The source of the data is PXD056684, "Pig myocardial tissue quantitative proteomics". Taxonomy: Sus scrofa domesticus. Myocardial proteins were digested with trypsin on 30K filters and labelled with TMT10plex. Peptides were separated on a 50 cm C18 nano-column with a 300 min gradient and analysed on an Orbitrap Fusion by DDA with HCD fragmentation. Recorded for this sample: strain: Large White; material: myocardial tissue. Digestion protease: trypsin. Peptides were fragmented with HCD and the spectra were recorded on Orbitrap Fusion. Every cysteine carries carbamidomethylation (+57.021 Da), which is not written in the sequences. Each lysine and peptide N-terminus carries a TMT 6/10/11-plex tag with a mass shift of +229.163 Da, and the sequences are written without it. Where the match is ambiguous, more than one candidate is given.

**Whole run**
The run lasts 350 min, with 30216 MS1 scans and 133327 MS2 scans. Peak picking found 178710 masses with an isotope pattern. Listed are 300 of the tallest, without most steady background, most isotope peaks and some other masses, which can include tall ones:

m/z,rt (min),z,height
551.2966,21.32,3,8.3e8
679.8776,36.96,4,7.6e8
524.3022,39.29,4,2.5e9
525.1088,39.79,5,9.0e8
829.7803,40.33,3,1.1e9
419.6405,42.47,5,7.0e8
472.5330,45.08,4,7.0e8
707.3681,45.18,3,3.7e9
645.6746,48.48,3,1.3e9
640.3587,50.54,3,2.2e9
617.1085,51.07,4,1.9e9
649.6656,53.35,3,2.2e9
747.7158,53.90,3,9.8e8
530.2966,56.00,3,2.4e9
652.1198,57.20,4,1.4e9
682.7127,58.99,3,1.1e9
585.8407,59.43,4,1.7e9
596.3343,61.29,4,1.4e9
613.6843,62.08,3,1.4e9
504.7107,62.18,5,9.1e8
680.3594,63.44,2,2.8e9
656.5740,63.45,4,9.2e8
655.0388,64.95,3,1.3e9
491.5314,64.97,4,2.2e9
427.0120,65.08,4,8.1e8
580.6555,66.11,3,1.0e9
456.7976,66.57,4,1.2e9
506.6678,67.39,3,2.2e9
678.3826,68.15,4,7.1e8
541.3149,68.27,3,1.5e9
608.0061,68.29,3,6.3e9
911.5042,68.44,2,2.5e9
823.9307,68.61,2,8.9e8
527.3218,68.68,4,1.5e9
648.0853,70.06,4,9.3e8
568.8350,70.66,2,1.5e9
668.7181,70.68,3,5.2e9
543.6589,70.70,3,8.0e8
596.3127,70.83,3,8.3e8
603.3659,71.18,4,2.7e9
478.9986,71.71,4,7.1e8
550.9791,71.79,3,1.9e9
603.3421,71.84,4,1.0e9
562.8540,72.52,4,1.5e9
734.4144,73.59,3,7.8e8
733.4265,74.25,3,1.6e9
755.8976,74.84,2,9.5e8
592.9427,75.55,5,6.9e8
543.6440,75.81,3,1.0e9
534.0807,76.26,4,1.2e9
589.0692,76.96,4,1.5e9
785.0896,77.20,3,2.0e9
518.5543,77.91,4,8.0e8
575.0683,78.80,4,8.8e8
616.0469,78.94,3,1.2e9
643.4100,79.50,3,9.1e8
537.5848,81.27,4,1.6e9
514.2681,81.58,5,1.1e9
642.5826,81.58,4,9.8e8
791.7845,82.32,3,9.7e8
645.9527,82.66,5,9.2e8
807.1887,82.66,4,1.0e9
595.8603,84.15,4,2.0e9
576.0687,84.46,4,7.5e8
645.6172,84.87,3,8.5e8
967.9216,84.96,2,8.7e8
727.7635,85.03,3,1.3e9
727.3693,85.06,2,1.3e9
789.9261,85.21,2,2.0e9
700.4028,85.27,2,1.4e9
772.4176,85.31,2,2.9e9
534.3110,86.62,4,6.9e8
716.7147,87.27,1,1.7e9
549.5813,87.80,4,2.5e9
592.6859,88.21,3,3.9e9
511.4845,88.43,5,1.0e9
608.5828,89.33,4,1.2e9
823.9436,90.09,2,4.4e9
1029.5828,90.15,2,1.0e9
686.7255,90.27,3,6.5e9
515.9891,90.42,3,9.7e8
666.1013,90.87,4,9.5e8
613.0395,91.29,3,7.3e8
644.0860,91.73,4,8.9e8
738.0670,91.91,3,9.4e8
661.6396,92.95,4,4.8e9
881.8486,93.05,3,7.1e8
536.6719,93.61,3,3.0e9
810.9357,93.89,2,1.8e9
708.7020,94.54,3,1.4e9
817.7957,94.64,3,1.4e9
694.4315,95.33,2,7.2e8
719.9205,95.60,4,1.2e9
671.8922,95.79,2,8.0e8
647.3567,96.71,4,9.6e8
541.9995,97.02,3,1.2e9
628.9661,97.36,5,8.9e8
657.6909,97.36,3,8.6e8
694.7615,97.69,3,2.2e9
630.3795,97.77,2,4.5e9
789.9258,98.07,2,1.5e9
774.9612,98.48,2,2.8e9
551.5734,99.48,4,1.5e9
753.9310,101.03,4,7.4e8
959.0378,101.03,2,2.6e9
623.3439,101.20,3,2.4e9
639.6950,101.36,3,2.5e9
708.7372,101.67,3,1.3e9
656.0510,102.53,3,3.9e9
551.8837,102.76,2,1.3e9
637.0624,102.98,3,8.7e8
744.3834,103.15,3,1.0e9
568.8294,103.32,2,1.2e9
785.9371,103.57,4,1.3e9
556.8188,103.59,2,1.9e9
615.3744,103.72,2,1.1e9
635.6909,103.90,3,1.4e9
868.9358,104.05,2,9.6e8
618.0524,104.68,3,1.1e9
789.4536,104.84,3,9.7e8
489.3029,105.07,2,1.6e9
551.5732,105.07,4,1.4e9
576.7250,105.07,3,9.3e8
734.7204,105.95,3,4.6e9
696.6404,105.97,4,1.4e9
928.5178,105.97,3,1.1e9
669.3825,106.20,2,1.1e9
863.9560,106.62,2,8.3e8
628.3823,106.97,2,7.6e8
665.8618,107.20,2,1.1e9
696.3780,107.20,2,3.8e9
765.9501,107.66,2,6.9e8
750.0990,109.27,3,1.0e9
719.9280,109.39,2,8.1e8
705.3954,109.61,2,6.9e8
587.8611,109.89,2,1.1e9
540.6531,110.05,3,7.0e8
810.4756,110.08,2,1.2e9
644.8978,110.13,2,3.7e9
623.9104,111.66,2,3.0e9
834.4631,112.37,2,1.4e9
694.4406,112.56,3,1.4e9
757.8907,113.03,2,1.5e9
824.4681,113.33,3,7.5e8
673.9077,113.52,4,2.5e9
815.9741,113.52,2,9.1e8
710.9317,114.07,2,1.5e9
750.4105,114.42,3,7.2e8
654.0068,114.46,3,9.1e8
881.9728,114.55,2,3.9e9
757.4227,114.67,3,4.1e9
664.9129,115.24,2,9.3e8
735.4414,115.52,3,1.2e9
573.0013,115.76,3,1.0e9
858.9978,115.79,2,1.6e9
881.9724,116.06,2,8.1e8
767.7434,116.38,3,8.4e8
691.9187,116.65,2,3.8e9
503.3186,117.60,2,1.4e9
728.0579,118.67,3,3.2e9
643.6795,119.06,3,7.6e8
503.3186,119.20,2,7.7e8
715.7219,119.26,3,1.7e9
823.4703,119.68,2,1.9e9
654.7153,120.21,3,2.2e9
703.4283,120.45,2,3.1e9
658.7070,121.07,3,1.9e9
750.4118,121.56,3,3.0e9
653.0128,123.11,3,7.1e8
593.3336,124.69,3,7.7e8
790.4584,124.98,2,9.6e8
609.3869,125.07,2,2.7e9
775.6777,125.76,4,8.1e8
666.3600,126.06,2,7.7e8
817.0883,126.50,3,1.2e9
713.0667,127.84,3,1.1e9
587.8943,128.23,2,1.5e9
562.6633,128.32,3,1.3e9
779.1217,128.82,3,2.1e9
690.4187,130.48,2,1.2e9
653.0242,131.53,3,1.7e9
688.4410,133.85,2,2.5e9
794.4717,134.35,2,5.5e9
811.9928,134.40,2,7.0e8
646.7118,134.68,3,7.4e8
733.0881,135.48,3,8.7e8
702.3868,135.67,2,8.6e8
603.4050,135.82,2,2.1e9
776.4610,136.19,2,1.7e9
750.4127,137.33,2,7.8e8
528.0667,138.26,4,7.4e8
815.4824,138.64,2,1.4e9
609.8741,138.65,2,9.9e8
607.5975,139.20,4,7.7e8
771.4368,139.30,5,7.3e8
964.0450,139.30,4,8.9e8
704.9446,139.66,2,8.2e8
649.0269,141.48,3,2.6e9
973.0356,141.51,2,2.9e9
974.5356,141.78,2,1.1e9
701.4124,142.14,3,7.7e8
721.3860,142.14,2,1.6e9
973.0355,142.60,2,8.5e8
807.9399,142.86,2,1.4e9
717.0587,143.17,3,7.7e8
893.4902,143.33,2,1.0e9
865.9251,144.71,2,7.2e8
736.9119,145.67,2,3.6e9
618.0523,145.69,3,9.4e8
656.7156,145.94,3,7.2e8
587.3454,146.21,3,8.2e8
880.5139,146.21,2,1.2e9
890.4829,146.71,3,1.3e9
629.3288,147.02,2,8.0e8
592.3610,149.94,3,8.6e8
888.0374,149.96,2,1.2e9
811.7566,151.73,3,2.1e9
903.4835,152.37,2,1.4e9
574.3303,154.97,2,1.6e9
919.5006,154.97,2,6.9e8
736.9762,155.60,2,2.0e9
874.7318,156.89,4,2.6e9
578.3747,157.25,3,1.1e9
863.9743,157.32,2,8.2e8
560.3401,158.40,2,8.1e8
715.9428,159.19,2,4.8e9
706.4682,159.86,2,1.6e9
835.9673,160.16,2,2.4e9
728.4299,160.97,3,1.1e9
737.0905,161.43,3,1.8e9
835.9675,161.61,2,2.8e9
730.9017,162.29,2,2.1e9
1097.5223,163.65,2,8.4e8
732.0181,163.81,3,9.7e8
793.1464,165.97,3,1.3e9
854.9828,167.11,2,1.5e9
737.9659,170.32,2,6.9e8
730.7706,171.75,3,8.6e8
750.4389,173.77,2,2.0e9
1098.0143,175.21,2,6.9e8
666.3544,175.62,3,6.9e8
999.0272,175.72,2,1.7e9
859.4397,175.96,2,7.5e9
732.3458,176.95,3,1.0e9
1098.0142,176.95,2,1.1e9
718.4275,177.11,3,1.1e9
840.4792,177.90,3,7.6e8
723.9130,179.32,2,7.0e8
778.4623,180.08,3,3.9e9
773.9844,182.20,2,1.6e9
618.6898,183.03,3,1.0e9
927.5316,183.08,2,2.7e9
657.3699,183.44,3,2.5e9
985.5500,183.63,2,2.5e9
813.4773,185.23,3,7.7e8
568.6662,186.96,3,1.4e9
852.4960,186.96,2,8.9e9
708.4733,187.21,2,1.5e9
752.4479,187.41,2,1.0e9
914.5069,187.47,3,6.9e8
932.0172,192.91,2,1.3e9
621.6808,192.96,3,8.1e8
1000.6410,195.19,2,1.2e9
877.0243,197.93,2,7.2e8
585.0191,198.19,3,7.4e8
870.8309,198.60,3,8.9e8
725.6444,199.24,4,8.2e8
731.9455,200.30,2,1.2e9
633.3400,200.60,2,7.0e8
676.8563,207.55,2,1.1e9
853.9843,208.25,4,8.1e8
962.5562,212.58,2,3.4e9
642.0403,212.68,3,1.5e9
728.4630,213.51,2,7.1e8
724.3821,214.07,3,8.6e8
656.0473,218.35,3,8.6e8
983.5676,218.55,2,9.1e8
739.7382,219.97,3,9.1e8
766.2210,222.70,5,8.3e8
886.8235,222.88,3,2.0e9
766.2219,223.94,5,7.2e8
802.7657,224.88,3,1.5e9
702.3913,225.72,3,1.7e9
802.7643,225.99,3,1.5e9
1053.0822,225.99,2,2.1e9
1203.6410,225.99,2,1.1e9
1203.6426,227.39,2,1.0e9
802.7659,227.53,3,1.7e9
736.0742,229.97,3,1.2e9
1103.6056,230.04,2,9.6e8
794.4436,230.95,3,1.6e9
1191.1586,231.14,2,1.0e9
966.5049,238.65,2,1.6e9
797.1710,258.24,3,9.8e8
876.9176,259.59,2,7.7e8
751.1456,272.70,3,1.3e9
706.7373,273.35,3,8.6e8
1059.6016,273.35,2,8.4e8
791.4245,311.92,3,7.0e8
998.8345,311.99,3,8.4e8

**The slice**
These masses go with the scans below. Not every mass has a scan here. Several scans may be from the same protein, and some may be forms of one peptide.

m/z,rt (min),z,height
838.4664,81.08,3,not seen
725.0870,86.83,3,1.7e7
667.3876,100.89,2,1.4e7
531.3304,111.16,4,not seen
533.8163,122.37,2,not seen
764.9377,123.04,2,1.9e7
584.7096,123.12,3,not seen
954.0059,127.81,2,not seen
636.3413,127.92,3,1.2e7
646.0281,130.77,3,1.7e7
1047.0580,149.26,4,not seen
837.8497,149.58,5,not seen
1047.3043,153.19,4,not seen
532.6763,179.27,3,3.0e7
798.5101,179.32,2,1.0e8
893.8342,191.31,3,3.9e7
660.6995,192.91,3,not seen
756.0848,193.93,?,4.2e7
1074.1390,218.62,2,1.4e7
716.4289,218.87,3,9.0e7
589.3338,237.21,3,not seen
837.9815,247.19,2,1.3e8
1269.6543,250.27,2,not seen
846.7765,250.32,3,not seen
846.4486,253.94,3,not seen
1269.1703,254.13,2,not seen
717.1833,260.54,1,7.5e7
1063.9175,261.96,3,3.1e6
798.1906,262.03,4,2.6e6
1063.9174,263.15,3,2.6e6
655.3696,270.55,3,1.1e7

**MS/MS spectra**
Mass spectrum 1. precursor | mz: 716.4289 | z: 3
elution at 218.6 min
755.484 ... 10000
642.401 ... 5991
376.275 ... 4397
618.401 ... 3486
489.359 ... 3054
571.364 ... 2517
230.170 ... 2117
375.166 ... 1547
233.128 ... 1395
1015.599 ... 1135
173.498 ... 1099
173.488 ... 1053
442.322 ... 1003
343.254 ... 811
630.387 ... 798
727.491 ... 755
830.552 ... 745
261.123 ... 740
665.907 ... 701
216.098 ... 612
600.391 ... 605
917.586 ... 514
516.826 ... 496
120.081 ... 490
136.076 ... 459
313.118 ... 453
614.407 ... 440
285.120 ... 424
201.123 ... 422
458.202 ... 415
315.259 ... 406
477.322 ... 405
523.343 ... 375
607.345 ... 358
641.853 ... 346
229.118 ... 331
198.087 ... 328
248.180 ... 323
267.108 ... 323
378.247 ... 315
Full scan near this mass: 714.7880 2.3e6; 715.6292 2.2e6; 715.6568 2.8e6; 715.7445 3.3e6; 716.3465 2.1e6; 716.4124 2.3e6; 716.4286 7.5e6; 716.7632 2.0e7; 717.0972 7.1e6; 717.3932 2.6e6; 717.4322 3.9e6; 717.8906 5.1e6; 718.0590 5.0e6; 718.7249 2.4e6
Ion assignments: b5+ 755.484 | b4+ 642.401 | y1+ 376.275 | y3+ 618.401 | y2+ 489.359 | b3+ 571.364 | intact tag 230.170 | internal-PYN 375.166 | internal-PY-CO 233.128 | b7+ 1015.599 | b2+ 442.322 | b1+ 343.254 | a5+ 727.491 | y5+ 830.552 | internal-PY 261.123 | internal-NT 216.098 | y3-H2O+ 600.391 | y6+ 917.586 | immonium Y 136.076 | a4+ 614.407 | internal-SL 201.123 | a1+ 315.259 | internal-VE 229.118 | internal-NT-H2O 198.087
Call: LVEALPYNTSLVELK
Chance of being right: 99%
Other possibilities: -
Source protein: Tropomodulin-1 (TMOD1, A0A4X1UDZ5)

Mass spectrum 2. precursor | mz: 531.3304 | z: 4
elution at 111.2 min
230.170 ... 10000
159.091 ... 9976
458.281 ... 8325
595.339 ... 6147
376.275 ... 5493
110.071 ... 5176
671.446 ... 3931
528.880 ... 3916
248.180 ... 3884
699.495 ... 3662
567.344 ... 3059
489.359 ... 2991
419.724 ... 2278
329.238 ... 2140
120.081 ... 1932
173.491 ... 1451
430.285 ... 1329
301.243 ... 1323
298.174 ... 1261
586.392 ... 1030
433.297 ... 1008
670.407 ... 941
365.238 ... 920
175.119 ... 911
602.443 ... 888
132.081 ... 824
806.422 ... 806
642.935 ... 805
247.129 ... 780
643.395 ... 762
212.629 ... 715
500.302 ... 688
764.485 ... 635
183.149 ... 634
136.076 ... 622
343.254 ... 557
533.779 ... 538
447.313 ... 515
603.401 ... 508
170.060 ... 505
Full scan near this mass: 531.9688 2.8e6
Ion assignments: intact tag 230.170 | immonium W 159.091 | b2+ 458.281 | b3+ 595.339 | y1+ 376.275 | immonium H 110.071 | y8++ 671.446 | y5++ 528.880 | y4+ 699.495 | a3+ 567.344 | y2+ 489.359 | b5++ 419.724 | b1+ 329.238 | a2+ 430.285 | a1+ 301.243 | b3++ 298.174 | y6++ 586.392 | y3+ 602.443 | y7++ 642.935 | internal-GLDK 643.395 | y9++ 764.485 | b7++ 533.779
Call: VEHWGLDKPLLK
Chance of being right: 99%
Other possibilities: -
Source protein: SLA class II histocompatibility antigen, DQ haplotype C alpha chain (P15980)

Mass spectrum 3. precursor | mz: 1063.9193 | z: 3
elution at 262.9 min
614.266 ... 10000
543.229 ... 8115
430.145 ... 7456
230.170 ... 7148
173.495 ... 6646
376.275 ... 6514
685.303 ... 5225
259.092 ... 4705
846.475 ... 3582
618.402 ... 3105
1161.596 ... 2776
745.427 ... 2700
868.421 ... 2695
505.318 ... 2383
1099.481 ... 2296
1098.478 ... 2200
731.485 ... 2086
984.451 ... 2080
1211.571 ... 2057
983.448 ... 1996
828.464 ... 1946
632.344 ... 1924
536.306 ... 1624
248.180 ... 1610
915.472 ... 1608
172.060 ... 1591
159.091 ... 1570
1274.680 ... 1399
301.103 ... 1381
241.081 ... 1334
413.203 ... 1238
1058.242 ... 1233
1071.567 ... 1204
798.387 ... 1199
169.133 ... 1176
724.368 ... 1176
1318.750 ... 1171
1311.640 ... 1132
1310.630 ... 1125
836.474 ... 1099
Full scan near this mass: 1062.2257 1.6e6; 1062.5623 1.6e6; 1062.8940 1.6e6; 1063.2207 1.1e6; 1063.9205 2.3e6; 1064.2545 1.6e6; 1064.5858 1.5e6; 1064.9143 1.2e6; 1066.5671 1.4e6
Ion assignments: intact tag 230.170 | y1+ 376.275 | y3+ 618.402 | y2+ 505.318 | b6+ 915.472 | precursor-NH3+++ 1058.242 | b15++ 1071.567 | y5+ 836.474
Call: IDNQSQPLGNKVEMEIVSMLEK
Chance of being right: 90%
Other possibilities: -
Source protein: Tropomodulin-1 (TMOD1, A0A4X1UDZ5)
Further peaks fit a co-eluting peptide: DSVTITWEIPTVDGGAPVNNYIIEK/3 at m/z 1063.91, with b4+ 632.344 | y4+ 731.485 | b5+ 745.427 | b6+ 846.475 | b8+ 1161.596 | b9+ 1274.680 | y9+ 1318.750

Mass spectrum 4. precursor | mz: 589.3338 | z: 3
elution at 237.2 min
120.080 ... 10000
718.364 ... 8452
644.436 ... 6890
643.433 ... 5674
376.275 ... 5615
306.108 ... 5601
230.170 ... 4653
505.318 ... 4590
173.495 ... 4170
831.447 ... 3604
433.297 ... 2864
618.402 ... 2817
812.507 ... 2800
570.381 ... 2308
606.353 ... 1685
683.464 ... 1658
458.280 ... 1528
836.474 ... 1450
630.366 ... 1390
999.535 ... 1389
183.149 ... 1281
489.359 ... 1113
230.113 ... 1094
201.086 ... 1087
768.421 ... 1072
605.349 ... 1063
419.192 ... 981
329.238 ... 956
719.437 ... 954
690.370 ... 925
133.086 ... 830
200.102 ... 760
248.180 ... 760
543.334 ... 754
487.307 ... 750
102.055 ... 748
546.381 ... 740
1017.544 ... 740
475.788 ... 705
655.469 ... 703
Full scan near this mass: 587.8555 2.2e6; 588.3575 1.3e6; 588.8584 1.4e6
Relative to scan 3, this peptide measures about 1423.76 Da lighter. The peaks in common include that scan's y1+, y2+, y3+ and y5+.
Ion assignments: b4+ 718.364 | y1+ 376.275 | intact tag 230.170 | y2+ 505.318 | b5+ 831.447 | y3+ 618.402 | b2+ 458.280 | y5+ 836.474 | b7-H2O+ 999.535 | b1+ 329.238 | a4+ 690.370 | y2-H2O+ 487.307 | immonium E 102.055 | b7+ 1017.544
Call: VEMEIVSMLEK
Chance of being right: 99%
Other possibilities: -
Source protein: Tropomodulin-1 (TMOD1, A0A4X1UDZ5)

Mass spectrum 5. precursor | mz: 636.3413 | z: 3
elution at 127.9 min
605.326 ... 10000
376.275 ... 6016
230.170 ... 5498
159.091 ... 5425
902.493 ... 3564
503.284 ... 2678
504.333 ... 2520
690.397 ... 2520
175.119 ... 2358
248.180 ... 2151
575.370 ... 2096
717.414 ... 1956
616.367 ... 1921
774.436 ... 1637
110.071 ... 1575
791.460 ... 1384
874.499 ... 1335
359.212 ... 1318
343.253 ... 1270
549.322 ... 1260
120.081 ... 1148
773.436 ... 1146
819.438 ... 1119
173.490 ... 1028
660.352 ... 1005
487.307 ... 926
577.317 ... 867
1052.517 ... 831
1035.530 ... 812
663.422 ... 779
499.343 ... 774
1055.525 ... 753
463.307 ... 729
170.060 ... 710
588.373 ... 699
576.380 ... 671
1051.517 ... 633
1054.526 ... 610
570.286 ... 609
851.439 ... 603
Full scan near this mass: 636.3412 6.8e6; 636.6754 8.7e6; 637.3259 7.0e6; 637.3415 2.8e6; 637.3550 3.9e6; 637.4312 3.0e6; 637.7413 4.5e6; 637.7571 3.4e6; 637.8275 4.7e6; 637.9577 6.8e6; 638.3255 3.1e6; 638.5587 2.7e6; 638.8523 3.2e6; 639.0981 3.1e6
Ion assignments: y1+ 376.275 | intact tag 230.170 | immonium W 159.091 | b6+ 902.493 | b2+ 503.284 | y2+ 504.333 | y4+ 690.397 | y3+ 575.370 | b4+ 717.414 | b3+ 616.367 | b5+ 774.436 | a6+ 874.499 | b1+ 343.253 | y5+ 819.438 | y2-NH3+ 487.307 | a3+ 588.373
Call: LCLTGQWEDAQK
Chance of being right: 99%
Other possibilities: -
Source protein: 4-hydroxy-2-oxoglutarate aldolase, mitochondrial (HOGA1, F1S8X9)

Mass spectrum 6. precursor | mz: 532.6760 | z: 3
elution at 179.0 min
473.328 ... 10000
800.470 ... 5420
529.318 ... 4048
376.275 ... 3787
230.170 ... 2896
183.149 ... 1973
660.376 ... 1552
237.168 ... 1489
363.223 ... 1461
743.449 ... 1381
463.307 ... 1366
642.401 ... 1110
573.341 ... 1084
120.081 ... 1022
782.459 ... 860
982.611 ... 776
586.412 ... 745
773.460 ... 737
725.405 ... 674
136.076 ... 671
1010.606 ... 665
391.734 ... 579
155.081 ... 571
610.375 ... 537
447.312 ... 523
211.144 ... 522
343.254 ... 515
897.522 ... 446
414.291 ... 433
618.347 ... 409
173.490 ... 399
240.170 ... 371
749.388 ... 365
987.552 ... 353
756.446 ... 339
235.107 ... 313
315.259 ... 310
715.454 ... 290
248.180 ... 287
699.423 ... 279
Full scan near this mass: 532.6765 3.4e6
Ion assignments: y2+ 473.328 | b6+ 800.470 | b3+ 529.318 | y1+ 376.275 | intact tag 230.170 | internal-PI-CO 183.149 | y2++ 237.168 | b5+ 743.449 | b4+ 642.401 | b6-H2O+ 782.459 | a8+ 982.611 | y3+ 586.412 | b8+ 1010.606 | internal-GP 155.081 | internal-PI 211.144 | b1+ 343.254 | b7+ 897.522 | b2+ 414.291 | a1+ 315.259 | a5+ 715.454
Call: LADLTGPIIPK
Chance of being right: 99%
Other possibilities: -
Source protein: Tropomodulin-1 (TMOD1, A0A4X1UDZ5)

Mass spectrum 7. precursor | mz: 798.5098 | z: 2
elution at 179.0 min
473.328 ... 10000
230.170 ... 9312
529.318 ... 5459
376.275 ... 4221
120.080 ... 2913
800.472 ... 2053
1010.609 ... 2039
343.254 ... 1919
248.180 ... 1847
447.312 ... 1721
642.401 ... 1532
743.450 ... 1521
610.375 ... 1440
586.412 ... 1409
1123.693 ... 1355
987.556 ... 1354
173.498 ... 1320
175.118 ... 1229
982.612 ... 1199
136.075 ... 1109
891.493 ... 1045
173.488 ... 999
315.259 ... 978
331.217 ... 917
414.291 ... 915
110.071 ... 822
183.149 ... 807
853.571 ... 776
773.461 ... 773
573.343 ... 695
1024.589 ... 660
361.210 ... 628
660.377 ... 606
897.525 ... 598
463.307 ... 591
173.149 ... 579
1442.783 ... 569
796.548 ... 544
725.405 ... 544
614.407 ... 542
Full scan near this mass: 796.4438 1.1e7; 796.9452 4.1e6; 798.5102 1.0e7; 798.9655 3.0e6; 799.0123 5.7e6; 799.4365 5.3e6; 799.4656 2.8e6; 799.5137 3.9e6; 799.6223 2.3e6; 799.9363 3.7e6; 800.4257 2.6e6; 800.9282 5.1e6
The same neutral mass as scan 6, at another charge and at about the same time. The peaks in common include that scan's b4+, b5+, b6+, b7+, b8+, y1+, y2+ and y3+.
Ion assignments: y2+ 473.328 | intact tag 230.170 | b3+ 529.318 | y1+ 376.275 | b6+ 800.472 | b8+ 1010.609 | b1+ 343.254 | b4+ 642.401 | b5+ 743.450 | y3+ 586.412 | b9+ 1123.693 | a8+ 982.612 | a1+ 315.259 | b2+ 414.291 | y6+ 853.571 | b7+ 897.525 | y5+ 796.548 | a4+ 614.407
Call: LADLTGPIIPK
Chance of being right: 99%
Other possibilities: -
Source protein: Tropomodulin-1 (TMOD1, A0A4X1UDZ5)
Further peaks fit a co-eluting peptide: TLESLVDFSK/2 at m/z 798.97, with y2+ 463.307 | b3+ 573.343 | y3+ 610.375 | b4+ 660.377 | y4+ 725.405 | b5+ 773.461 | b7+ 987.556 | y7+ 1024.589

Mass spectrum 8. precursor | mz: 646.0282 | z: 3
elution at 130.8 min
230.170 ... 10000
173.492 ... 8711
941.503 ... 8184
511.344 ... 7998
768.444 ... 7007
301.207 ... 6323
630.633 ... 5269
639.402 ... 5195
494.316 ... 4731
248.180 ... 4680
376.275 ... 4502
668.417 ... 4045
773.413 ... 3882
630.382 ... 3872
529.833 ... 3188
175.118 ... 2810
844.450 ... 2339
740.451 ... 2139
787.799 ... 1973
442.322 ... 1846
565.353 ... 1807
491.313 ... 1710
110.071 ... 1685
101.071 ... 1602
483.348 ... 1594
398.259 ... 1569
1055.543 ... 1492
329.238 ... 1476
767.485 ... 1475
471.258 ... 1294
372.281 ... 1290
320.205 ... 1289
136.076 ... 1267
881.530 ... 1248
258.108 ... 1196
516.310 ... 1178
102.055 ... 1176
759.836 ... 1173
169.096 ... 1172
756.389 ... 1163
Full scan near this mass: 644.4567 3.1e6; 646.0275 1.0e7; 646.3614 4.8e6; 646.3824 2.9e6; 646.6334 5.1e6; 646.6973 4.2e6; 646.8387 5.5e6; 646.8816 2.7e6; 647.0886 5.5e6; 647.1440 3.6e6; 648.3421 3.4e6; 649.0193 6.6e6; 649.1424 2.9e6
Ion assignments: intact tag 230.170 | y8+ 941.503 | b3+ 511.344 | b5+ 768.444 | b1+ 301.207 | b4+ 639.402 | y6+ 773.413 | y1+ 175.118 | y7+ 844.450 | a5+ 740.451 | immonium Q 101.071 | a3+ 483.348 | b2+ 398.259 | y9+ 1055.543 | y8++ 471.258 | b6+ 881.530 | internal-QE 258.108 | y4+ 516.310 | immonium E 102.055 | internal-PA 169.096 | y6-NH3+ 756.389
Call: APLQELNPAQEEVLR
Chance of being right: 99%
Other possibilities: -
Source protein: 4-hydroxy-2-oxoglutarate aldolase, mitochondrial (HOGA1, F1S8X9)

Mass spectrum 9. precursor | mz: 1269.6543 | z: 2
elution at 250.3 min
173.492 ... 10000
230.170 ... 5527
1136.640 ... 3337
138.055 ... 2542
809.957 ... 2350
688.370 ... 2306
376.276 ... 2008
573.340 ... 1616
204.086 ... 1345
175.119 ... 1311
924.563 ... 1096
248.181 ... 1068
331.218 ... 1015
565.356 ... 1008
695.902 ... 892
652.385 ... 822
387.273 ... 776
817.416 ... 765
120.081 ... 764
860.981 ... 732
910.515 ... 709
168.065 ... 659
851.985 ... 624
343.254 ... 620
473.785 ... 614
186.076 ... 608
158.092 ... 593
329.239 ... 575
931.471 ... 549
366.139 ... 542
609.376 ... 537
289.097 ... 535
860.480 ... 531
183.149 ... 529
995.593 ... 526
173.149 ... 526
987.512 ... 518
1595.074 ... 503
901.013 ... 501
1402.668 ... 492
Ion assignments: intact tag 230.170 | y11+ 1136.640 | b4+ 688.370 | b3+ 573.340 | y1+ 175.119 | y9+ 924.563 | b1+ 331.218 | b5+ 817.416 | y1-NH3+ 158.092 | y6-NH3+ 609.376 | b10+ 1402.668
Call: TLEN[Deamidated]ELDELDPDNALLPAGLR
Chance of being right: 85%
Other possibilities: -
Source protein: Tropomodulin-1 (TMOD1, A0A4X1UDZ5)

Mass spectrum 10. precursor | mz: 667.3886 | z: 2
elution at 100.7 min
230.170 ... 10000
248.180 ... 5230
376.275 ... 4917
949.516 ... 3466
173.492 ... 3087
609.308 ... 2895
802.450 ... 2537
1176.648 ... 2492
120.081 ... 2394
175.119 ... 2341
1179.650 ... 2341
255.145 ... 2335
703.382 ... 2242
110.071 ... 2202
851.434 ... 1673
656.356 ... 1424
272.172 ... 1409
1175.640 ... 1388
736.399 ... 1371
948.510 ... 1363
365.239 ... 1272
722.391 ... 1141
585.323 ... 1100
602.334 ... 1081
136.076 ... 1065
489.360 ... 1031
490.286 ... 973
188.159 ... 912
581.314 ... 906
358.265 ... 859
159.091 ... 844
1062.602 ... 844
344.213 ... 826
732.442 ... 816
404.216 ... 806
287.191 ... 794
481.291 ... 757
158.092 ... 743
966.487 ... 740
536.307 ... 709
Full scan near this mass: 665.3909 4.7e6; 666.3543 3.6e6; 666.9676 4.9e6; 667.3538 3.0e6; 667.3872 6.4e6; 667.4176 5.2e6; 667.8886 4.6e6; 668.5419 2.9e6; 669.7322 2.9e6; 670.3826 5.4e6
Ion assignments: intact tag 230.170 | b7+ 949.516 | b6+ 802.450 | immonium F 120.081 | y1+ 175.119 | y2-NH3+ 255.145 | b5+ 703.382 | y2+ 272.172 | y8+ 948.510 | b4+ 602.334 | a2+ 358.265 | b8+ 1062.602 | y6+ 732.442 | b1+ 287.191 | y1-NH3+ 158.092
Call: GVSETVFLPR
Chance of being right: 99%
Other possibilities: -
Source protein: a variant or close relative of SLA class II histocompatibility antigen, DQ haplotype C alpha chain (P15980)

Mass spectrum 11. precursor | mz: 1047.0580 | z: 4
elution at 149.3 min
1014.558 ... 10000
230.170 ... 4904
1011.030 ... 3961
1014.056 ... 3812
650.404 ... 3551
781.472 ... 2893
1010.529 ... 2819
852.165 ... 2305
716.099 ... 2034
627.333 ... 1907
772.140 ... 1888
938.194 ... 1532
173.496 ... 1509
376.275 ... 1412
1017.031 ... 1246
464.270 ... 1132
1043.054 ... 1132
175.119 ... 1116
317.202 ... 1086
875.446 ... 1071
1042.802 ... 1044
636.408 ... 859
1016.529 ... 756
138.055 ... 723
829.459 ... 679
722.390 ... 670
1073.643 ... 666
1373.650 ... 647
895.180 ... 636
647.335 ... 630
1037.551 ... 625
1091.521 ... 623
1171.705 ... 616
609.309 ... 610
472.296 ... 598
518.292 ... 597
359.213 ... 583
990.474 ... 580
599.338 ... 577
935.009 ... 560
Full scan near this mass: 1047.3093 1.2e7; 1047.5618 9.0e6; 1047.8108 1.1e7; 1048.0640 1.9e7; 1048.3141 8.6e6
Ion assignments: intact tag 230.170 | b8++ 650.404 | b15+++ 781.472 | b17+++ 852.165 | b13+++ 716.099 | b19+++ 938.194 | precursor-NH3++++ M+1 1043.054 | y1+ 175.119 | y7+ 875.446 | precursor-NH3++++ 1042.802 | b6+ 829.459 | b13++ 1073.643 | y12+ 1373.650 | b18+++ 895.180 | y5+ 647.335 | y9+ 1091.521 | b15++ 1171.705 | y4+ 518.292 | b1+ 359.213 | y8+ 990.474
Call: EGLNSVIKPTQYKPVPDEEPNATDVEETLER
Chance of being right: 90%
Other possibilities: -
Source protein: Tropomodulin-1 (TMOD1, A0A4X1UDZ5)

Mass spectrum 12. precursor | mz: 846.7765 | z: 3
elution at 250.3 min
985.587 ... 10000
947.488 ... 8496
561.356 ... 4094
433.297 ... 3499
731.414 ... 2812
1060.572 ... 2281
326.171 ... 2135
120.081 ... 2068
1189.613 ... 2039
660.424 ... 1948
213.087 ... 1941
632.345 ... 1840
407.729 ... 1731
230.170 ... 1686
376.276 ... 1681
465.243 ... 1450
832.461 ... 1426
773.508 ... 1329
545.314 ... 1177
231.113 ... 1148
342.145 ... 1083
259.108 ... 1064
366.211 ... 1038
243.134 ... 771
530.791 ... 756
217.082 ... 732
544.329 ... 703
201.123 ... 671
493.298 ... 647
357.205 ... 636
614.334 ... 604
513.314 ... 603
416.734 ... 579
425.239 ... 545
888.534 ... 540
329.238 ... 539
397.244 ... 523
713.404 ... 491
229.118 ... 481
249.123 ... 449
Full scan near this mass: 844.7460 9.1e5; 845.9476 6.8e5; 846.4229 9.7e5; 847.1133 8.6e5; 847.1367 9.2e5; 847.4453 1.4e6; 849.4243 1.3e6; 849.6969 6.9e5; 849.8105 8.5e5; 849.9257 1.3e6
Ion assignments: intact tag 230.170 | y5+ 513.314 | y8-NH3++ 397.244
Call: TLEN[Deamidated]ELDELDPDNALLPAGLR
Chance of being right: 35%
Other possibilities: TLENELDELDPDN[Deamidated]ALLPAGLR [15%]; TVSDMGLWRM[Oxidation]QLCAVAWLR [15%]
Source protein: Tropomodulin-1 (TMOD1, A0A4X1UDZ5), if the peptide is right

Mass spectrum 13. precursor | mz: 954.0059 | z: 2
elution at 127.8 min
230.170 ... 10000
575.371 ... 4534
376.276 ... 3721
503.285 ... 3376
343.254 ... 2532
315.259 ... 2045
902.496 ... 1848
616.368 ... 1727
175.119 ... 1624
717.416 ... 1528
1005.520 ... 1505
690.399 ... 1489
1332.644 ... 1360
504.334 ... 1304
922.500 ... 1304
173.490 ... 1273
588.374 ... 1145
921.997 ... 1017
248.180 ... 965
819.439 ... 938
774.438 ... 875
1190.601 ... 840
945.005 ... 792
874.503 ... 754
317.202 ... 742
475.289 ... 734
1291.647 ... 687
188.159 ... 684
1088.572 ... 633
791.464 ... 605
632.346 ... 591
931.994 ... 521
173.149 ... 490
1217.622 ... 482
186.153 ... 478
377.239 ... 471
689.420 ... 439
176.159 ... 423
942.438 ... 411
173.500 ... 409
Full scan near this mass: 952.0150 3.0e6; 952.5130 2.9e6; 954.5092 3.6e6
Same neutral mass as scan 5, at another charge and at about the same time. Recurring here: scan 5's b4+, b5+, b6+, y1+, y2+, y3+, y4+ and y5+.
Ion assignments: intact tag 230.170 | y3+ 575.371 | y1+ 376.276 | b2+ 503.285 | b1+ 343.254 | a1+ 315.259 | b6+ 902.496 | b3+ 616.368 | b4+ 717.416 | y6+ 1005.520 | y4+ 690.399 | b9+ 1332.644 | y2+ 504.334 | a3+ 588.374 | y5+ 819.439 | b5+ 774.438 | y8+ 1190.601 | precursor-H2O++ 945.005 | a6+ 874.503 | a2+ 475.289 | y9+ 1291.647 | b7+ 1088.572 | b8+ 1217.622 | a4+ 689.420
Call: LCLTGQWEDAQK
Chance of being right: 99%
Other possibilities: -
Source protein: 4-hydroxy-2-oxoglutarate aldolase, mitochondrial (HOGA1, F1S8X9)

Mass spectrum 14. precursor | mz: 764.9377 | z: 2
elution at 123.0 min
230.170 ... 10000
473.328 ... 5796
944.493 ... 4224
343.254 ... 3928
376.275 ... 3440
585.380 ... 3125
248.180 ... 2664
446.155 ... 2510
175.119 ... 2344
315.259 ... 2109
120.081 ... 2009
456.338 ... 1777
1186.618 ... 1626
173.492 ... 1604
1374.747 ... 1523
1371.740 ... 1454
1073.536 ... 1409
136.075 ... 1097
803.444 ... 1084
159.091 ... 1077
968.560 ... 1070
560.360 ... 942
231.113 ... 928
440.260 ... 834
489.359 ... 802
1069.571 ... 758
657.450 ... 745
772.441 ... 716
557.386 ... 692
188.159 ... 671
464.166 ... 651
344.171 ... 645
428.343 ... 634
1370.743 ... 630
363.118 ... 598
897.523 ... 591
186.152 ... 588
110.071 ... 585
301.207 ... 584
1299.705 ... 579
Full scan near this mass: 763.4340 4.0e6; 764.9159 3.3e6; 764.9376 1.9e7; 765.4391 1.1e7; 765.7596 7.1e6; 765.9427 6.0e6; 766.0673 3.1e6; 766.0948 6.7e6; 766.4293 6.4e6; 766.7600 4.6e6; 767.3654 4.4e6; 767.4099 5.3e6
Ion assignments: intact tag 230.170 | y8+ 944.493 | b1+ 343.254 | b3+ 585.380 | y1+ 175.119 | a1+ 315.259 | b2+ 456.338 | y10+ 1186.618 | y9+ 1073.536 | immonium W 159.091 | b7+ 968.560 | a3+ 557.386 | y2-NH3+ 344.171 | a2+ 428.343 | b6+ 897.523
Call: LIEPNTAVTWR
Chance of being right: 99%
Other possibilities: -
Source protein: 4-hydroxy-2-oxoglutarate aldolase, mitochondrial (HOGA1, F1S8X9)

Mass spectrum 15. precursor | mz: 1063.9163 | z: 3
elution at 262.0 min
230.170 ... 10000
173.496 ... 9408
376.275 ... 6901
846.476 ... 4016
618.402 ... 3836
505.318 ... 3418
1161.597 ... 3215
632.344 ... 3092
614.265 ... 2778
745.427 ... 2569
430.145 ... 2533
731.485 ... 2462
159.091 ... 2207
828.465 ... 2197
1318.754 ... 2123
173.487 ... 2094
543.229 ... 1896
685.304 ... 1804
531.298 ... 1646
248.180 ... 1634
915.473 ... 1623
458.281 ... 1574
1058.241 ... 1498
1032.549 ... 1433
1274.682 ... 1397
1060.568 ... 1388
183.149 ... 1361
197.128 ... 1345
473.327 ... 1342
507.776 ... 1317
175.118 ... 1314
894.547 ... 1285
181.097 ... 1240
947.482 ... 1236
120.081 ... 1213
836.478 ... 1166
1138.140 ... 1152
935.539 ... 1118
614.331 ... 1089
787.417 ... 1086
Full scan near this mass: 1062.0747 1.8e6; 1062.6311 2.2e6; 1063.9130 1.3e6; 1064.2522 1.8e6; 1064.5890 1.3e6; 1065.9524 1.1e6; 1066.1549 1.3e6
Same precursor as scan 3. The peaks in common include scan 3's b6+, y1+, y2+, y3+ and y5+.
Ion assignments: intact tag 230.170 | y1+ 376.275 | y3+ 618.402 | y2+ 505.318 | b6+ 915.473 | b2+ 458.281 | precursor-NH3+++ 1058.241 | y5+ 836.478 | y16++ 1138.140 | y6+ 935.539 | b5+ 787.417
Call: IDNQSQPLGNKVEMEIVSMLEK
Chance of being right: 90%
Other possibilities: -
Source protein: Tropomodulin-1 (TMOD1, A0A4X1UDZ5)
Further peaks fit a co-eluting peptide: DSVTITWEIPTVDGGAPVNNYIIEK/3 at m/z 1063.91, with b3+ 531.298 | b4+ 632.344 | y4+ 731.485 | b5+ 745.427 | b6+ 846.476 | y5+ 894.547 | b7+ 1032.549 | b8+ 1161.597 | b9+ 1274.682 | y9+ 1318.754

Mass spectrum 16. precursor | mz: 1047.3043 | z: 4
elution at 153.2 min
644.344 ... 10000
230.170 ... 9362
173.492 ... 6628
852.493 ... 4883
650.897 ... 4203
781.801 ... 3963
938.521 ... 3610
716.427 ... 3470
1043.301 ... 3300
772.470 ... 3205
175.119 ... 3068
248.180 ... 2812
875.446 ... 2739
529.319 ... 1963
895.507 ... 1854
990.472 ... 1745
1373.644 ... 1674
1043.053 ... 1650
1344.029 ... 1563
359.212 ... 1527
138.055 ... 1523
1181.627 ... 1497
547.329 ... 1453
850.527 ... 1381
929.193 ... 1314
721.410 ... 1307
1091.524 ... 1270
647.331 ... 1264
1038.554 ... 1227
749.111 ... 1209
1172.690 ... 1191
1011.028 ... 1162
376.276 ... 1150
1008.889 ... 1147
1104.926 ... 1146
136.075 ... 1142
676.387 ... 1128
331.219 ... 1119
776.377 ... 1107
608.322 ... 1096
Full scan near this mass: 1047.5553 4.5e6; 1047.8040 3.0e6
Relative to scan 11, the neutral mass is about 0.99 Da heavier. Recurring here: scan 11's b1+, y1+, y5+, y7+, y8+, y9+ and y12+. Shifted by that mass, divided by the ion's charge: that scan's b8++ to 650.897, b13+++ to 716.427, b15+++ to 781.801, b17+++ to 852.493, b19+++ to 938.521.
Ion assignments: b4+ 644.344 | intact tag 230.170 | b17+++ 852.493 | b8++ 650.897 | b15+++ 781.801 | b19+++ 938.521 | b13+++ 716.427 | precursor-NH3++++ M+1 1043.301 | y1+ 175.119 | y7+ 875.446 | b3+ 529.319 | b12++ 895.507 | y8+ 990.472 | y12+ 1373.644 | precursor-NH3++++ 1043.053 | b1+ 359.212 | y27+++ 1181.627 | y9+ 1091.524 | y5+ 647.331 | b21+++ 1008.889 | immonium Y 136.075 | a1+ 331.219 | y6+ 776.377
Call: EGLN[Deamidated]SVIKPTQYKPVPDEEPNATDVEETLER
Chance of being right: 99%
Other possibilities: -
Source protein: Tropomodulin-1 (TMOD1, A0A4X1UDZ5)

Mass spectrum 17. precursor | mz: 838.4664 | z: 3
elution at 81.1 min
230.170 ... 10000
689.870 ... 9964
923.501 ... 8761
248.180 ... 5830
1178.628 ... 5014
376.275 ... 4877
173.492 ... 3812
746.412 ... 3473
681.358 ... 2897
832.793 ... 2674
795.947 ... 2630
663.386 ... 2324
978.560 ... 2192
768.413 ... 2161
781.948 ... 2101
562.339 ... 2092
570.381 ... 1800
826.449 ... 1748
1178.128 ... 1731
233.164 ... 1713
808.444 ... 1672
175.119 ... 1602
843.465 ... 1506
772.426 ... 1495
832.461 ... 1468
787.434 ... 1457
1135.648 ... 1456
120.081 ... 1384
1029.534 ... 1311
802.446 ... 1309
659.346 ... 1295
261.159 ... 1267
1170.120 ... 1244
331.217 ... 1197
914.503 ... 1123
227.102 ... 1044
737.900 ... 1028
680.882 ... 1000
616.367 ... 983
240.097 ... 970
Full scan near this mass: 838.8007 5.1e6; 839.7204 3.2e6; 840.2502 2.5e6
Ion assignments: intact tag 230.170 | b7++ 689.870 | y6+ 923.501 | y1+ 376.275 | b8++ 746.412 | b7-NH3++ 681.358 | precursor-NH3+++ 832.793 | b9++ 795.947 | y4+ 663.386 | b4+ 978.560 | y11++ 768.413 | y3+ 562.339 | y5+ 826.449 | y5-H2O+ 808.444 | precursor-H2O+++ 832.461 | b9-NH3++ 787.434 | y8+ 1135.648 | immonium F 120.081 | a1+ 331.217 | b8-NH3++ 737.900
Call: EFKDREDLVPYTGEK
Chance of being right: 99%
Other possibilities: -
Source protein: Tropomodulin-1 (TMOD1, A0A4X1UDZ5)

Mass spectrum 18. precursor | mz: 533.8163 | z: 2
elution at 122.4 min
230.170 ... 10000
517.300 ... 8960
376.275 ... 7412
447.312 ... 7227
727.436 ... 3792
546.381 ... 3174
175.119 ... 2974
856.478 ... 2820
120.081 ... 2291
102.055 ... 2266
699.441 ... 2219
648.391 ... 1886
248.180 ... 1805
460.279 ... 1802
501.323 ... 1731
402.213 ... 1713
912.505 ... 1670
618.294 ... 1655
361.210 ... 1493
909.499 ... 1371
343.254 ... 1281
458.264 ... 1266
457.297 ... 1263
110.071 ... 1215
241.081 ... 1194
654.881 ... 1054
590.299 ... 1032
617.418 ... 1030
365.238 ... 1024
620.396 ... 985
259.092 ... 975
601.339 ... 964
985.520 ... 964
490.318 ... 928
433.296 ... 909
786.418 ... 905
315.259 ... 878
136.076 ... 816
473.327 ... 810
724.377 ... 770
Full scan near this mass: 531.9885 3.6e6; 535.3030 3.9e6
Ion assignments: intact tag 230.170 | b5-H2O+ 727.436 | y1+ 175.119 | immonium F 120.081 | b4+ 648.391 | b3+ 501.323 | y3-NH3+ 402.213 | b1+ 343.254 | a4+ 620.396 | a1+ 315.259 | a3+ 473.327 | y6+ 724.377
Call: LGTFPFR
Chance of being right: 95%
Other possibilities: -
Source protein: 4-hydroxy-2-oxoglutarate aldolase, mitochondrial (HOGA1, F1S8X9)

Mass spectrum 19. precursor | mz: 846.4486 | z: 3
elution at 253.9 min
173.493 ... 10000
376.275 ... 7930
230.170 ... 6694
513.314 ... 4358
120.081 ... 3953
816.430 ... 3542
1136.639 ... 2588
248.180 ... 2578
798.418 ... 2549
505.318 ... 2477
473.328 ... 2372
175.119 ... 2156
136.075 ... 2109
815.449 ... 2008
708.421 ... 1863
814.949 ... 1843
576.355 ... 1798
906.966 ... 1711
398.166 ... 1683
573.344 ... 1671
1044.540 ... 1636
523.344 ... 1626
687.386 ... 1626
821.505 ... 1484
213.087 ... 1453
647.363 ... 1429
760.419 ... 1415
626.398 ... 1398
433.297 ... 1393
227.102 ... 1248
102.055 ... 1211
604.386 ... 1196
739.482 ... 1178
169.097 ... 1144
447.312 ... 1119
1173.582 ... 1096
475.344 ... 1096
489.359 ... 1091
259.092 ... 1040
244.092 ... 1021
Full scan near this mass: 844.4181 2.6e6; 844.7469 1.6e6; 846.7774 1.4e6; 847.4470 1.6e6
Compared with scan 9, this peptide measures about 0.97 Da lighter. Shared peaks include scan 9's b3+, y1+ and y11+. Shifted by that mass: scan 9's b4+ to 687.386, b5+ to 816.430.
Ion assignments: intact tag 230.170 | y5+ 513.314 | b5+ 816.430 | y11+ 1136.639 | b5-H2O+ 798.418 | y1+ 175.119 | internal-PDNA 398.166 | b3+ 573.344 | b7+ 1044.540 | b4+ 687.386 | y6+ 626.398 | immonium E 102.055 | y7+ 739.482 | b8+ 1173.582
Call: TLENELDELDPDNALLPAGLR
Chance of being right: 99%
Other possibilities: -
Source protein: Tropomodulin-1 (TMOD1, A0A4X1UDZ5)

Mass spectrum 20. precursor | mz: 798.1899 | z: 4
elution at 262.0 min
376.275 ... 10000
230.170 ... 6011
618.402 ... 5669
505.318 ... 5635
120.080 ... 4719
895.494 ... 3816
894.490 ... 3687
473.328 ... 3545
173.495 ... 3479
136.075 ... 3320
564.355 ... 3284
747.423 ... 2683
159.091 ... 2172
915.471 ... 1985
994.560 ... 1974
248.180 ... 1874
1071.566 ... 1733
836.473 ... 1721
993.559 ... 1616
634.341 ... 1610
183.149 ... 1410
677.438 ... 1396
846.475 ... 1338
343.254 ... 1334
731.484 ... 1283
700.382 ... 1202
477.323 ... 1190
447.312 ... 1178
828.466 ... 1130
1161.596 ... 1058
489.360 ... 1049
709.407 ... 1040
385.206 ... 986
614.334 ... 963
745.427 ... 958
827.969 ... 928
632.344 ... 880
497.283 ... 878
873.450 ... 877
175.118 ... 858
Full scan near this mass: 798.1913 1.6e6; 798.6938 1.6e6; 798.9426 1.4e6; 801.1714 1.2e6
Same neutral mass as scan 15, in a different charge state and at about the same time. Shared peaks include that scan's b6+, y1+, y2+, y3+ and y5+.
Ion assignments: y1+ 376.275 | intact tag 230.170 | y3+ 618.402 | y2+ 505.318 | b6+ 915.471 | b15++ 1071.566 | y5+ 836.473 | b1+ 343.254 | b4+ 700.382
Call: IDNQSQPLGNKVEMEIVSMLEK
Chance of being right: 90%
Other possibilities: -
Source protein: Tropomodulin-1 (TMOD1, A0A4X1UDZ5)
Further peaks fit a co-eluting peptide: DSVTITWEIPTVDGGAPVNNYIIEK/4 at m/z 798.18, with b4+ 632.344 | y4+ 731.484 | b5+ 745.427 | b6+ 846.475 | b8+ 1161.596

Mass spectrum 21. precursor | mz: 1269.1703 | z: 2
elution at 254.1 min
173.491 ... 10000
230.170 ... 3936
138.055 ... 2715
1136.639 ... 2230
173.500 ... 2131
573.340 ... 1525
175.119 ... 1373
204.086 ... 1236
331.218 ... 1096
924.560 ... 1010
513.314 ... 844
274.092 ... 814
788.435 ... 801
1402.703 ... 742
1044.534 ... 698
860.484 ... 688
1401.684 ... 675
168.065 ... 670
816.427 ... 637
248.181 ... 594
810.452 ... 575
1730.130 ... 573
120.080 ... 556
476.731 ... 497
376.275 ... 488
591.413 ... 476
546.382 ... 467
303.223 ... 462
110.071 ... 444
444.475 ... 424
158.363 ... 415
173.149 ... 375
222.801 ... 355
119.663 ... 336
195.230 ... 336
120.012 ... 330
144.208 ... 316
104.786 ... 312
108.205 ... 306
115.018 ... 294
The same neutral mass as scan 19, at another charge and at about the same time. Recurring here: scan 19's b3+, b5+, b7+, y1+, y5+ and y11+.
Ion assignments: intact tag 230.170 | y11+ 1136.639 | b3+ 573.340 | y1+ 175.119 | b1+ 331.218 | y9+ 924.560 | y5+ 513.314 | a5+ 788.435 | b7+ 1044.534 | b10+ 1401.684 | b5+ 816.427 | a1+ 303.223
Call: TLENELDELDPDNALLPAGLR
Chance of being right: 90%
Other possibilities: -
Source protein: Tropomodulin-1 (TMOD1, A0A4X1UDZ5)

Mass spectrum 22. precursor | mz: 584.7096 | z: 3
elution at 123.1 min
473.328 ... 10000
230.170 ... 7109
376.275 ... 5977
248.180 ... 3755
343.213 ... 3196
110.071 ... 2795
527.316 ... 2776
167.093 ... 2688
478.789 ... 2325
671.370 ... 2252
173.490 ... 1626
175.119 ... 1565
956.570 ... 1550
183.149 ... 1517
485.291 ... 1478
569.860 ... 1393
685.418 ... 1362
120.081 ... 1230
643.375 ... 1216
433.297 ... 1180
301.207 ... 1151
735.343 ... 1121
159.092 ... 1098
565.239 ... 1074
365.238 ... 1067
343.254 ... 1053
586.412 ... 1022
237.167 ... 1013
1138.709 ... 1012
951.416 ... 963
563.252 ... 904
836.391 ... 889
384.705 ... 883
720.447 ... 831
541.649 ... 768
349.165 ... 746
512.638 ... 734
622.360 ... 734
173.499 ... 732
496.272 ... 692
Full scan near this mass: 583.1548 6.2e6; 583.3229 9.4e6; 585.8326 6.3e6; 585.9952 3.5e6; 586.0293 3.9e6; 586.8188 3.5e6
Relative to scan 6, the neutral mass is about 156.10 Da heavier. The peaks in common include scan 6's y1+, y2+, y2++ and y3+. Shifted by that mass: that scan's b3+ to 685.418 (b4+ here), b6+ to 956.570 (b7+ here).
Ion assignments: y2+ 473.328 | intact tag 230.170 | y1+ 376.275 | b4++ 343.213 | b8++ 527.316 | b7++ 478.789 | b7+ 956.570 | b4+ 685.418 | y3+ 586.412 | y2++ 237.167
Call: RLADLTGPIIPK
Chance of being right: 99%
Other possibilities: -
Source protein: Tropomodulin-1 (TMOD1, A0A4X1UDZ5)

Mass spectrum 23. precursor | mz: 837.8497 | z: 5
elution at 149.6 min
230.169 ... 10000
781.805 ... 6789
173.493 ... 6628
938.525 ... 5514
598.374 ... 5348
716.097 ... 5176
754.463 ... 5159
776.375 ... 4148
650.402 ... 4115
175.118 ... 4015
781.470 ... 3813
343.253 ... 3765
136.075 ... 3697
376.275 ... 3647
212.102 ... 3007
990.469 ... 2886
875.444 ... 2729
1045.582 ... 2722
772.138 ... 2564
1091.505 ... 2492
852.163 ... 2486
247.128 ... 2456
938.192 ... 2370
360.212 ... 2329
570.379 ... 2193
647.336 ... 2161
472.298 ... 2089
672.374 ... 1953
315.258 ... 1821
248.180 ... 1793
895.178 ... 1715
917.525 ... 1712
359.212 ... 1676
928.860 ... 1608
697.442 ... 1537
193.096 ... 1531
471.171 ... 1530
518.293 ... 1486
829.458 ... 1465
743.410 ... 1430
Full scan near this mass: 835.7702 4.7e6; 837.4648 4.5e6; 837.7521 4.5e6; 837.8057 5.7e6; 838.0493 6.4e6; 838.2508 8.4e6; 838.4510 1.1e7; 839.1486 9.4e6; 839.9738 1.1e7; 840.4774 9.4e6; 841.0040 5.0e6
Same neutral mass as scan 11, in a different charge state and at about the same time. Shared peaks include that scan's b17+++, b18+++, b19+++, y1+, y4+, y5+, y7+ and y8+.
Ion assignments: intact tag 230.169 | b15+++ M+1 781.805 | b19+++ M+1 938.525 | b13+++ 716.097 | y6+ 776.375 | b8++ 650.402 | y1+ 175.118 | b15+++ 781.470 | immonium Y 136.075 | y8+ 990.469 | y7+ 875.444 | b17+++ 852.163 | b19+++ 938.192 | y5+ 647.336 | b18+++ 895.178 | b1+ 359.212 | internal-PDEE 471.171 | y4+ 518.293 | b6+ 829.458
Call: EGLNSVIKPTQYKPVPDEEPNATDVEETLER
Chance of being right: 98%
Other possibilities: -
Source protein: Tropomodulin-1 (TMOD1, A0A4X1UDZ5)
Further peaks fit a co-eluting peptide: IPSAVGYQPTLATDMGTM[Oxidation]QER/3 at m/z 837.75, with b4+ 598.374 | b5+ 697.442 | b6+ 754.463 | b7+ 917.525 | b8+ 1045.582

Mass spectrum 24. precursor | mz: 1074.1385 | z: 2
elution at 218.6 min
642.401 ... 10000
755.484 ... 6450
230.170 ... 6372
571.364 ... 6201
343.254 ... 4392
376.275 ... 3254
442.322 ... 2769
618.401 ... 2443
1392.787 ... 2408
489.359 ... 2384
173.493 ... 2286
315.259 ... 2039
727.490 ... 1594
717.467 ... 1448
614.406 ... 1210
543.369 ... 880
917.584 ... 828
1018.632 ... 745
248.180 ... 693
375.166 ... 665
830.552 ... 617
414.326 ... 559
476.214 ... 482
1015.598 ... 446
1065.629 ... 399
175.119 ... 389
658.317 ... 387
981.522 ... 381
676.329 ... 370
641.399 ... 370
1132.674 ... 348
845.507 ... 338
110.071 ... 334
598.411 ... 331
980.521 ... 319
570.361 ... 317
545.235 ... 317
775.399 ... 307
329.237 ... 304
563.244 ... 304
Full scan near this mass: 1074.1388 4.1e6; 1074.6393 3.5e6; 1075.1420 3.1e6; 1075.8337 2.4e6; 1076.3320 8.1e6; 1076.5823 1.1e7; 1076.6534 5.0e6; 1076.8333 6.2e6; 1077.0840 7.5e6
The same neutral mass as scan 1, at another charge and at about the same time. The peaks in common include scan 1's b4+, b5+, b7+, y1+, y2+, y3+, y5+ and y6+.
Ion assignments: b4+ 642.401 | b5+ 755.484 | intact tag 230.170 | b3+ 571.364 | b1+ 343.254 | y1+ 376.275 | b2+ 442.322 | y3+ 618.401 | y10+ 1392.787 | y2+ 489.359 | a1+ 315.259 | a5+ 727.490 | y4+ 717.467 | a4+ 614.406 | a3+ 543.369 | y6+ 917.584 | y7+ 1018.632 | internal-PYN 375.166 | y5+ 830.552 | a2+ 414.326 | internal-PYNT 476.214 | b7+ 1015.598 | precursor-NH3++ 1065.629 | internal-PYNTSL 676.329 | y8+ 1132.674 | internal-PYNTS 563.244
Call: LVEALPYNTSLVELK
Chance of being right: 99%
Other possibilities: -
Source protein: Tropomodulin-1 (TMOD1, A0A4X1UDZ5)

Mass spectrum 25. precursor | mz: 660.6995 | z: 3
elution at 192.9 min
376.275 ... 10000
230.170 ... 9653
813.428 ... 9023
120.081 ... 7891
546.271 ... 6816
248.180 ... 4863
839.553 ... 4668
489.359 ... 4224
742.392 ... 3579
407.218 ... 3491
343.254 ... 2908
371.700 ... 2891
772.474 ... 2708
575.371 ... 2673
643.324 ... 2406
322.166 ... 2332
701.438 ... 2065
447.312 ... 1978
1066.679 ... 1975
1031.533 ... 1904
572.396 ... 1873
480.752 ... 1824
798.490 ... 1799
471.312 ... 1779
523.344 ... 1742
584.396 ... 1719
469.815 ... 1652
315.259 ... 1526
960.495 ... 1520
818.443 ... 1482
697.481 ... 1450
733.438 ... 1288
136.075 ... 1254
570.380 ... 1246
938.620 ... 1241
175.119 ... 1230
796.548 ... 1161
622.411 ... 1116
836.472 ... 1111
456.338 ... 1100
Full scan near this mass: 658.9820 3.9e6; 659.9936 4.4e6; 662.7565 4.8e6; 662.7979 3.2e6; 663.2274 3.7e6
Ion assignments: y1+ 376.275 | intact tag 230.170 | b6+ 813.428 | immonium F 120.081 | b3+ 546.271 | y2+ 489.359 | b5+ 742.392 | y5-CH4SO+ 772.474 | b4+ 643.324 | y4-CH4SO+ 701.438 | b8+ 1031.533 | y3-CH4SO+ 572.396 | b7+ 960.495 | y5+ 836.472
Call: SNDPVAFALAEM[Oxidation]LK
Chance of being right: 99%
Other possibilities: -
Source protein: Tropomodulin-1 (TMOD1, A0A4X1UDZ5)

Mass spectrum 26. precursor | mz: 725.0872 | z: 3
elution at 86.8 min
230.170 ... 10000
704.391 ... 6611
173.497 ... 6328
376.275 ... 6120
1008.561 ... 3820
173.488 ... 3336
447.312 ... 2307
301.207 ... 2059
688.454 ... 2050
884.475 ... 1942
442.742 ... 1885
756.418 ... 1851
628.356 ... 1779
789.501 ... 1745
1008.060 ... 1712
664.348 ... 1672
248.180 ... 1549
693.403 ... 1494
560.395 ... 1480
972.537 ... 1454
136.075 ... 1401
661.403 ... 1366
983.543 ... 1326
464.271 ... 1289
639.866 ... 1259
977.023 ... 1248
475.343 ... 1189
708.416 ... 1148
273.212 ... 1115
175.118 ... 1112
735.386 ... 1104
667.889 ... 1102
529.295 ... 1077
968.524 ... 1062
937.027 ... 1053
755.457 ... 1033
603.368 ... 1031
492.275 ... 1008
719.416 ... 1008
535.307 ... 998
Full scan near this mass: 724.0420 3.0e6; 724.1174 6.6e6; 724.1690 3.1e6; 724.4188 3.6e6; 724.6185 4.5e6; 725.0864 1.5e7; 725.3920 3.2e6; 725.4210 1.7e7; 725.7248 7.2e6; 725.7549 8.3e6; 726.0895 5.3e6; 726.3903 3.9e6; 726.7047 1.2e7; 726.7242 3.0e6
Ion assignments: intact tag 230.170 | y1+ 376.275 | b1+ 301.207 | b4+ 664.348 | immonium Y 136.075 | b2+ 464.271 | y2+ 475.343 | y4-NH3+ 708.416 | a1+ 273.212 | b5+ 735.386 | b8++ 667.889 | y6+ 968.524 | y12++ 937.027 | y9++ 755.457 | b7++ 603.368 | precursor-NH3+++ 719.416 | b3+ 535.307
Call: AYAEALKENSYVK
Chance of being right: 99%
Other possibilities: -
Source protein: Tropomodulin-1 (TMOD1, A0A4X1UDZ5)

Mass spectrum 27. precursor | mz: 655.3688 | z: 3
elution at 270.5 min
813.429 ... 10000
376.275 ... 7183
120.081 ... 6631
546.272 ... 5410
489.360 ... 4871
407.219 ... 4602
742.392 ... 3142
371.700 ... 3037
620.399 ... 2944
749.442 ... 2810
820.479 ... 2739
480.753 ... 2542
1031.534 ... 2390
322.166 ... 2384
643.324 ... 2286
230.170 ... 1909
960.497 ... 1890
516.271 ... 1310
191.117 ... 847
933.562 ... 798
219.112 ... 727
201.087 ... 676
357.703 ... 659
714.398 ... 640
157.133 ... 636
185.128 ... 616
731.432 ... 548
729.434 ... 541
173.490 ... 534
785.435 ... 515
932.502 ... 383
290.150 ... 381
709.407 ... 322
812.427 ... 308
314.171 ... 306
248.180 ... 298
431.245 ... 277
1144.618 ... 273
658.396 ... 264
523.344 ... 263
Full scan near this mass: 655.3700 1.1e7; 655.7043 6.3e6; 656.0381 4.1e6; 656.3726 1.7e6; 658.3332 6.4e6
Against scan 25, this peptide measures about 15.99 Da lighter. Recurring here: that scan's b3+, b4+, b5+, b6+, b7+, b8+, y1+ and y2+. Shifted by that mass: that scan's y5+ to 820.479.
Ion assignments: b6+ 813.429 | y1+ 376.275 | immonium F 120.081 | b3+ 546.272 | y2+ 489.360 | b5+ 742.392 | y3+ 620.399 | y4+ 749.442 | y5+ 820.479 | b8+ 1031.534 | b4+ 643.324 | intact tag 230.170 | b7+ 960.497 | internal-AF-CO 191.117 | y6+ 933.562 | internal-AF 219.112 | internal-AE 201.087 | a5+ 714.398 | internal-AL-CO 157.133 | internal-AL 185.128 | y4-H2O+ 731.432 | a6+ 785.435 | a7+ 932.502 | internal-AFA 290.150 | internal-LAE 314.171 | b2+ 431.245 | b9+ 1144.618
Call: SNDPVAFALAEMLK
Chance of being right: 99%
Other possibilities: -
Source protein: Tropomodulin-1 (TMOD1, A0A4X1UDZ5)

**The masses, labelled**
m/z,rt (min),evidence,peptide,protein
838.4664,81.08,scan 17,EFKDREDLVPYTGEK,TMOD1
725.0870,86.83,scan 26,AYAEALKENSYVK,TMOD1
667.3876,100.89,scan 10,GVSETVFLPR,"a variant or close relative of SLA class II histocompatibility antigen, DQ haplotype C alpha chain (P15980)"
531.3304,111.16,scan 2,VEHWGLDKPLLK,"SLA class II histocompatibility antigen, DQ haplotype C alpha chain (P15980)"
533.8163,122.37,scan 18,LGTFPFR,HOGA1
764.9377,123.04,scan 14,LIEPNTAVTWR,HOGA1
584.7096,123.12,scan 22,RLADLTGPIIPK,TMOD1
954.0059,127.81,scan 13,LCLTGQWEDAQK,HOGA1
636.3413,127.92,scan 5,LCLTGQWEDAQK,HOGA1
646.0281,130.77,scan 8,APLQELNPAQEEVLR,HOGA1
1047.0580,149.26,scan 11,EGLNSVIKPTQYKPVPDEEPNATDVEETLER,TMOD1
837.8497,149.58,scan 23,EGLNSVIKPTQYKPVPDEEPNATDVEETLER,TMOD1
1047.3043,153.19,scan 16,EGLN[Deamidated]SVIKPTQYKPVPDEEPNATDVEETLER,TMOD1
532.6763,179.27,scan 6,LADLTGPIIPK,TMOD1
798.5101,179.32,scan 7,LADLTGPIIPK,TMOD1
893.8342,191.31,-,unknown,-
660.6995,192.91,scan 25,SNDPVAFALAEM[Oxidation]LK,TMOD1
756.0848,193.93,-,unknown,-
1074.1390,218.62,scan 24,LVEALPYNTSLVELK,TMOD1
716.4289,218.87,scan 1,LVEALPYNTSLVELK,TMOD1
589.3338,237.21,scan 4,VEMEIVSMLEK,TMOD1
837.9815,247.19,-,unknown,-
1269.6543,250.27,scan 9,TLEN[Deamidated]ELDELDPDNALLPAGLR,TMOD1
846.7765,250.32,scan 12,TLEN[Deamidated]ELDELDPDNALLPAGLR (only a guess),"TMOD1, if the peptide is right"
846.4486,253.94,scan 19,TLENELDELDPDNALLPAGLR,TMOD1
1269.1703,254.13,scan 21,TLENELDELDPDNALLPAGLR,TMOD1
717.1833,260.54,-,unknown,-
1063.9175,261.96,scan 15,IDNQSQPLGNKVEMEIVSMLEK,TMOD1
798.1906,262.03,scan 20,IDNQSQPLGNKVEMEIVSMLEK,TMOD1
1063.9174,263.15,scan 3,IDNQSQPLGNKVEMEIVSMLEK,TMOD1
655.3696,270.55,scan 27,SNDPVAFALAEMLK,TMOD1

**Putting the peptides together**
- Scans 1, 3, 4, 6, 7, 9, 11, 15, 16, 17, 19, 20, 21, 22, 23, 24, 25, 26 and 27: 10 peptides of Tropomodulin-1 (TMOD1, A0A4X1UDZ5). These scans cover residues 29-49, 77-91, 159-189, 215-227, 236-249, 272-308 and 343-354 of its 359 residues. Scan 12 may belong here too.
- Scans 2 and 10: 2 peptides of SLA class II histocompatibility antigen, DQ haplotype C alpha chain (P15980) or of its close relatives.
- Scans 5, 8, 13, 14 and 18: 4 peptides of 4-hydroxy-2-oxoglutarate aldolase, mitochondrial (HOGA1, F1S8X9). These scans cover residues 64-70, 273-284, 289-299 and 321-335 of its 344 residues.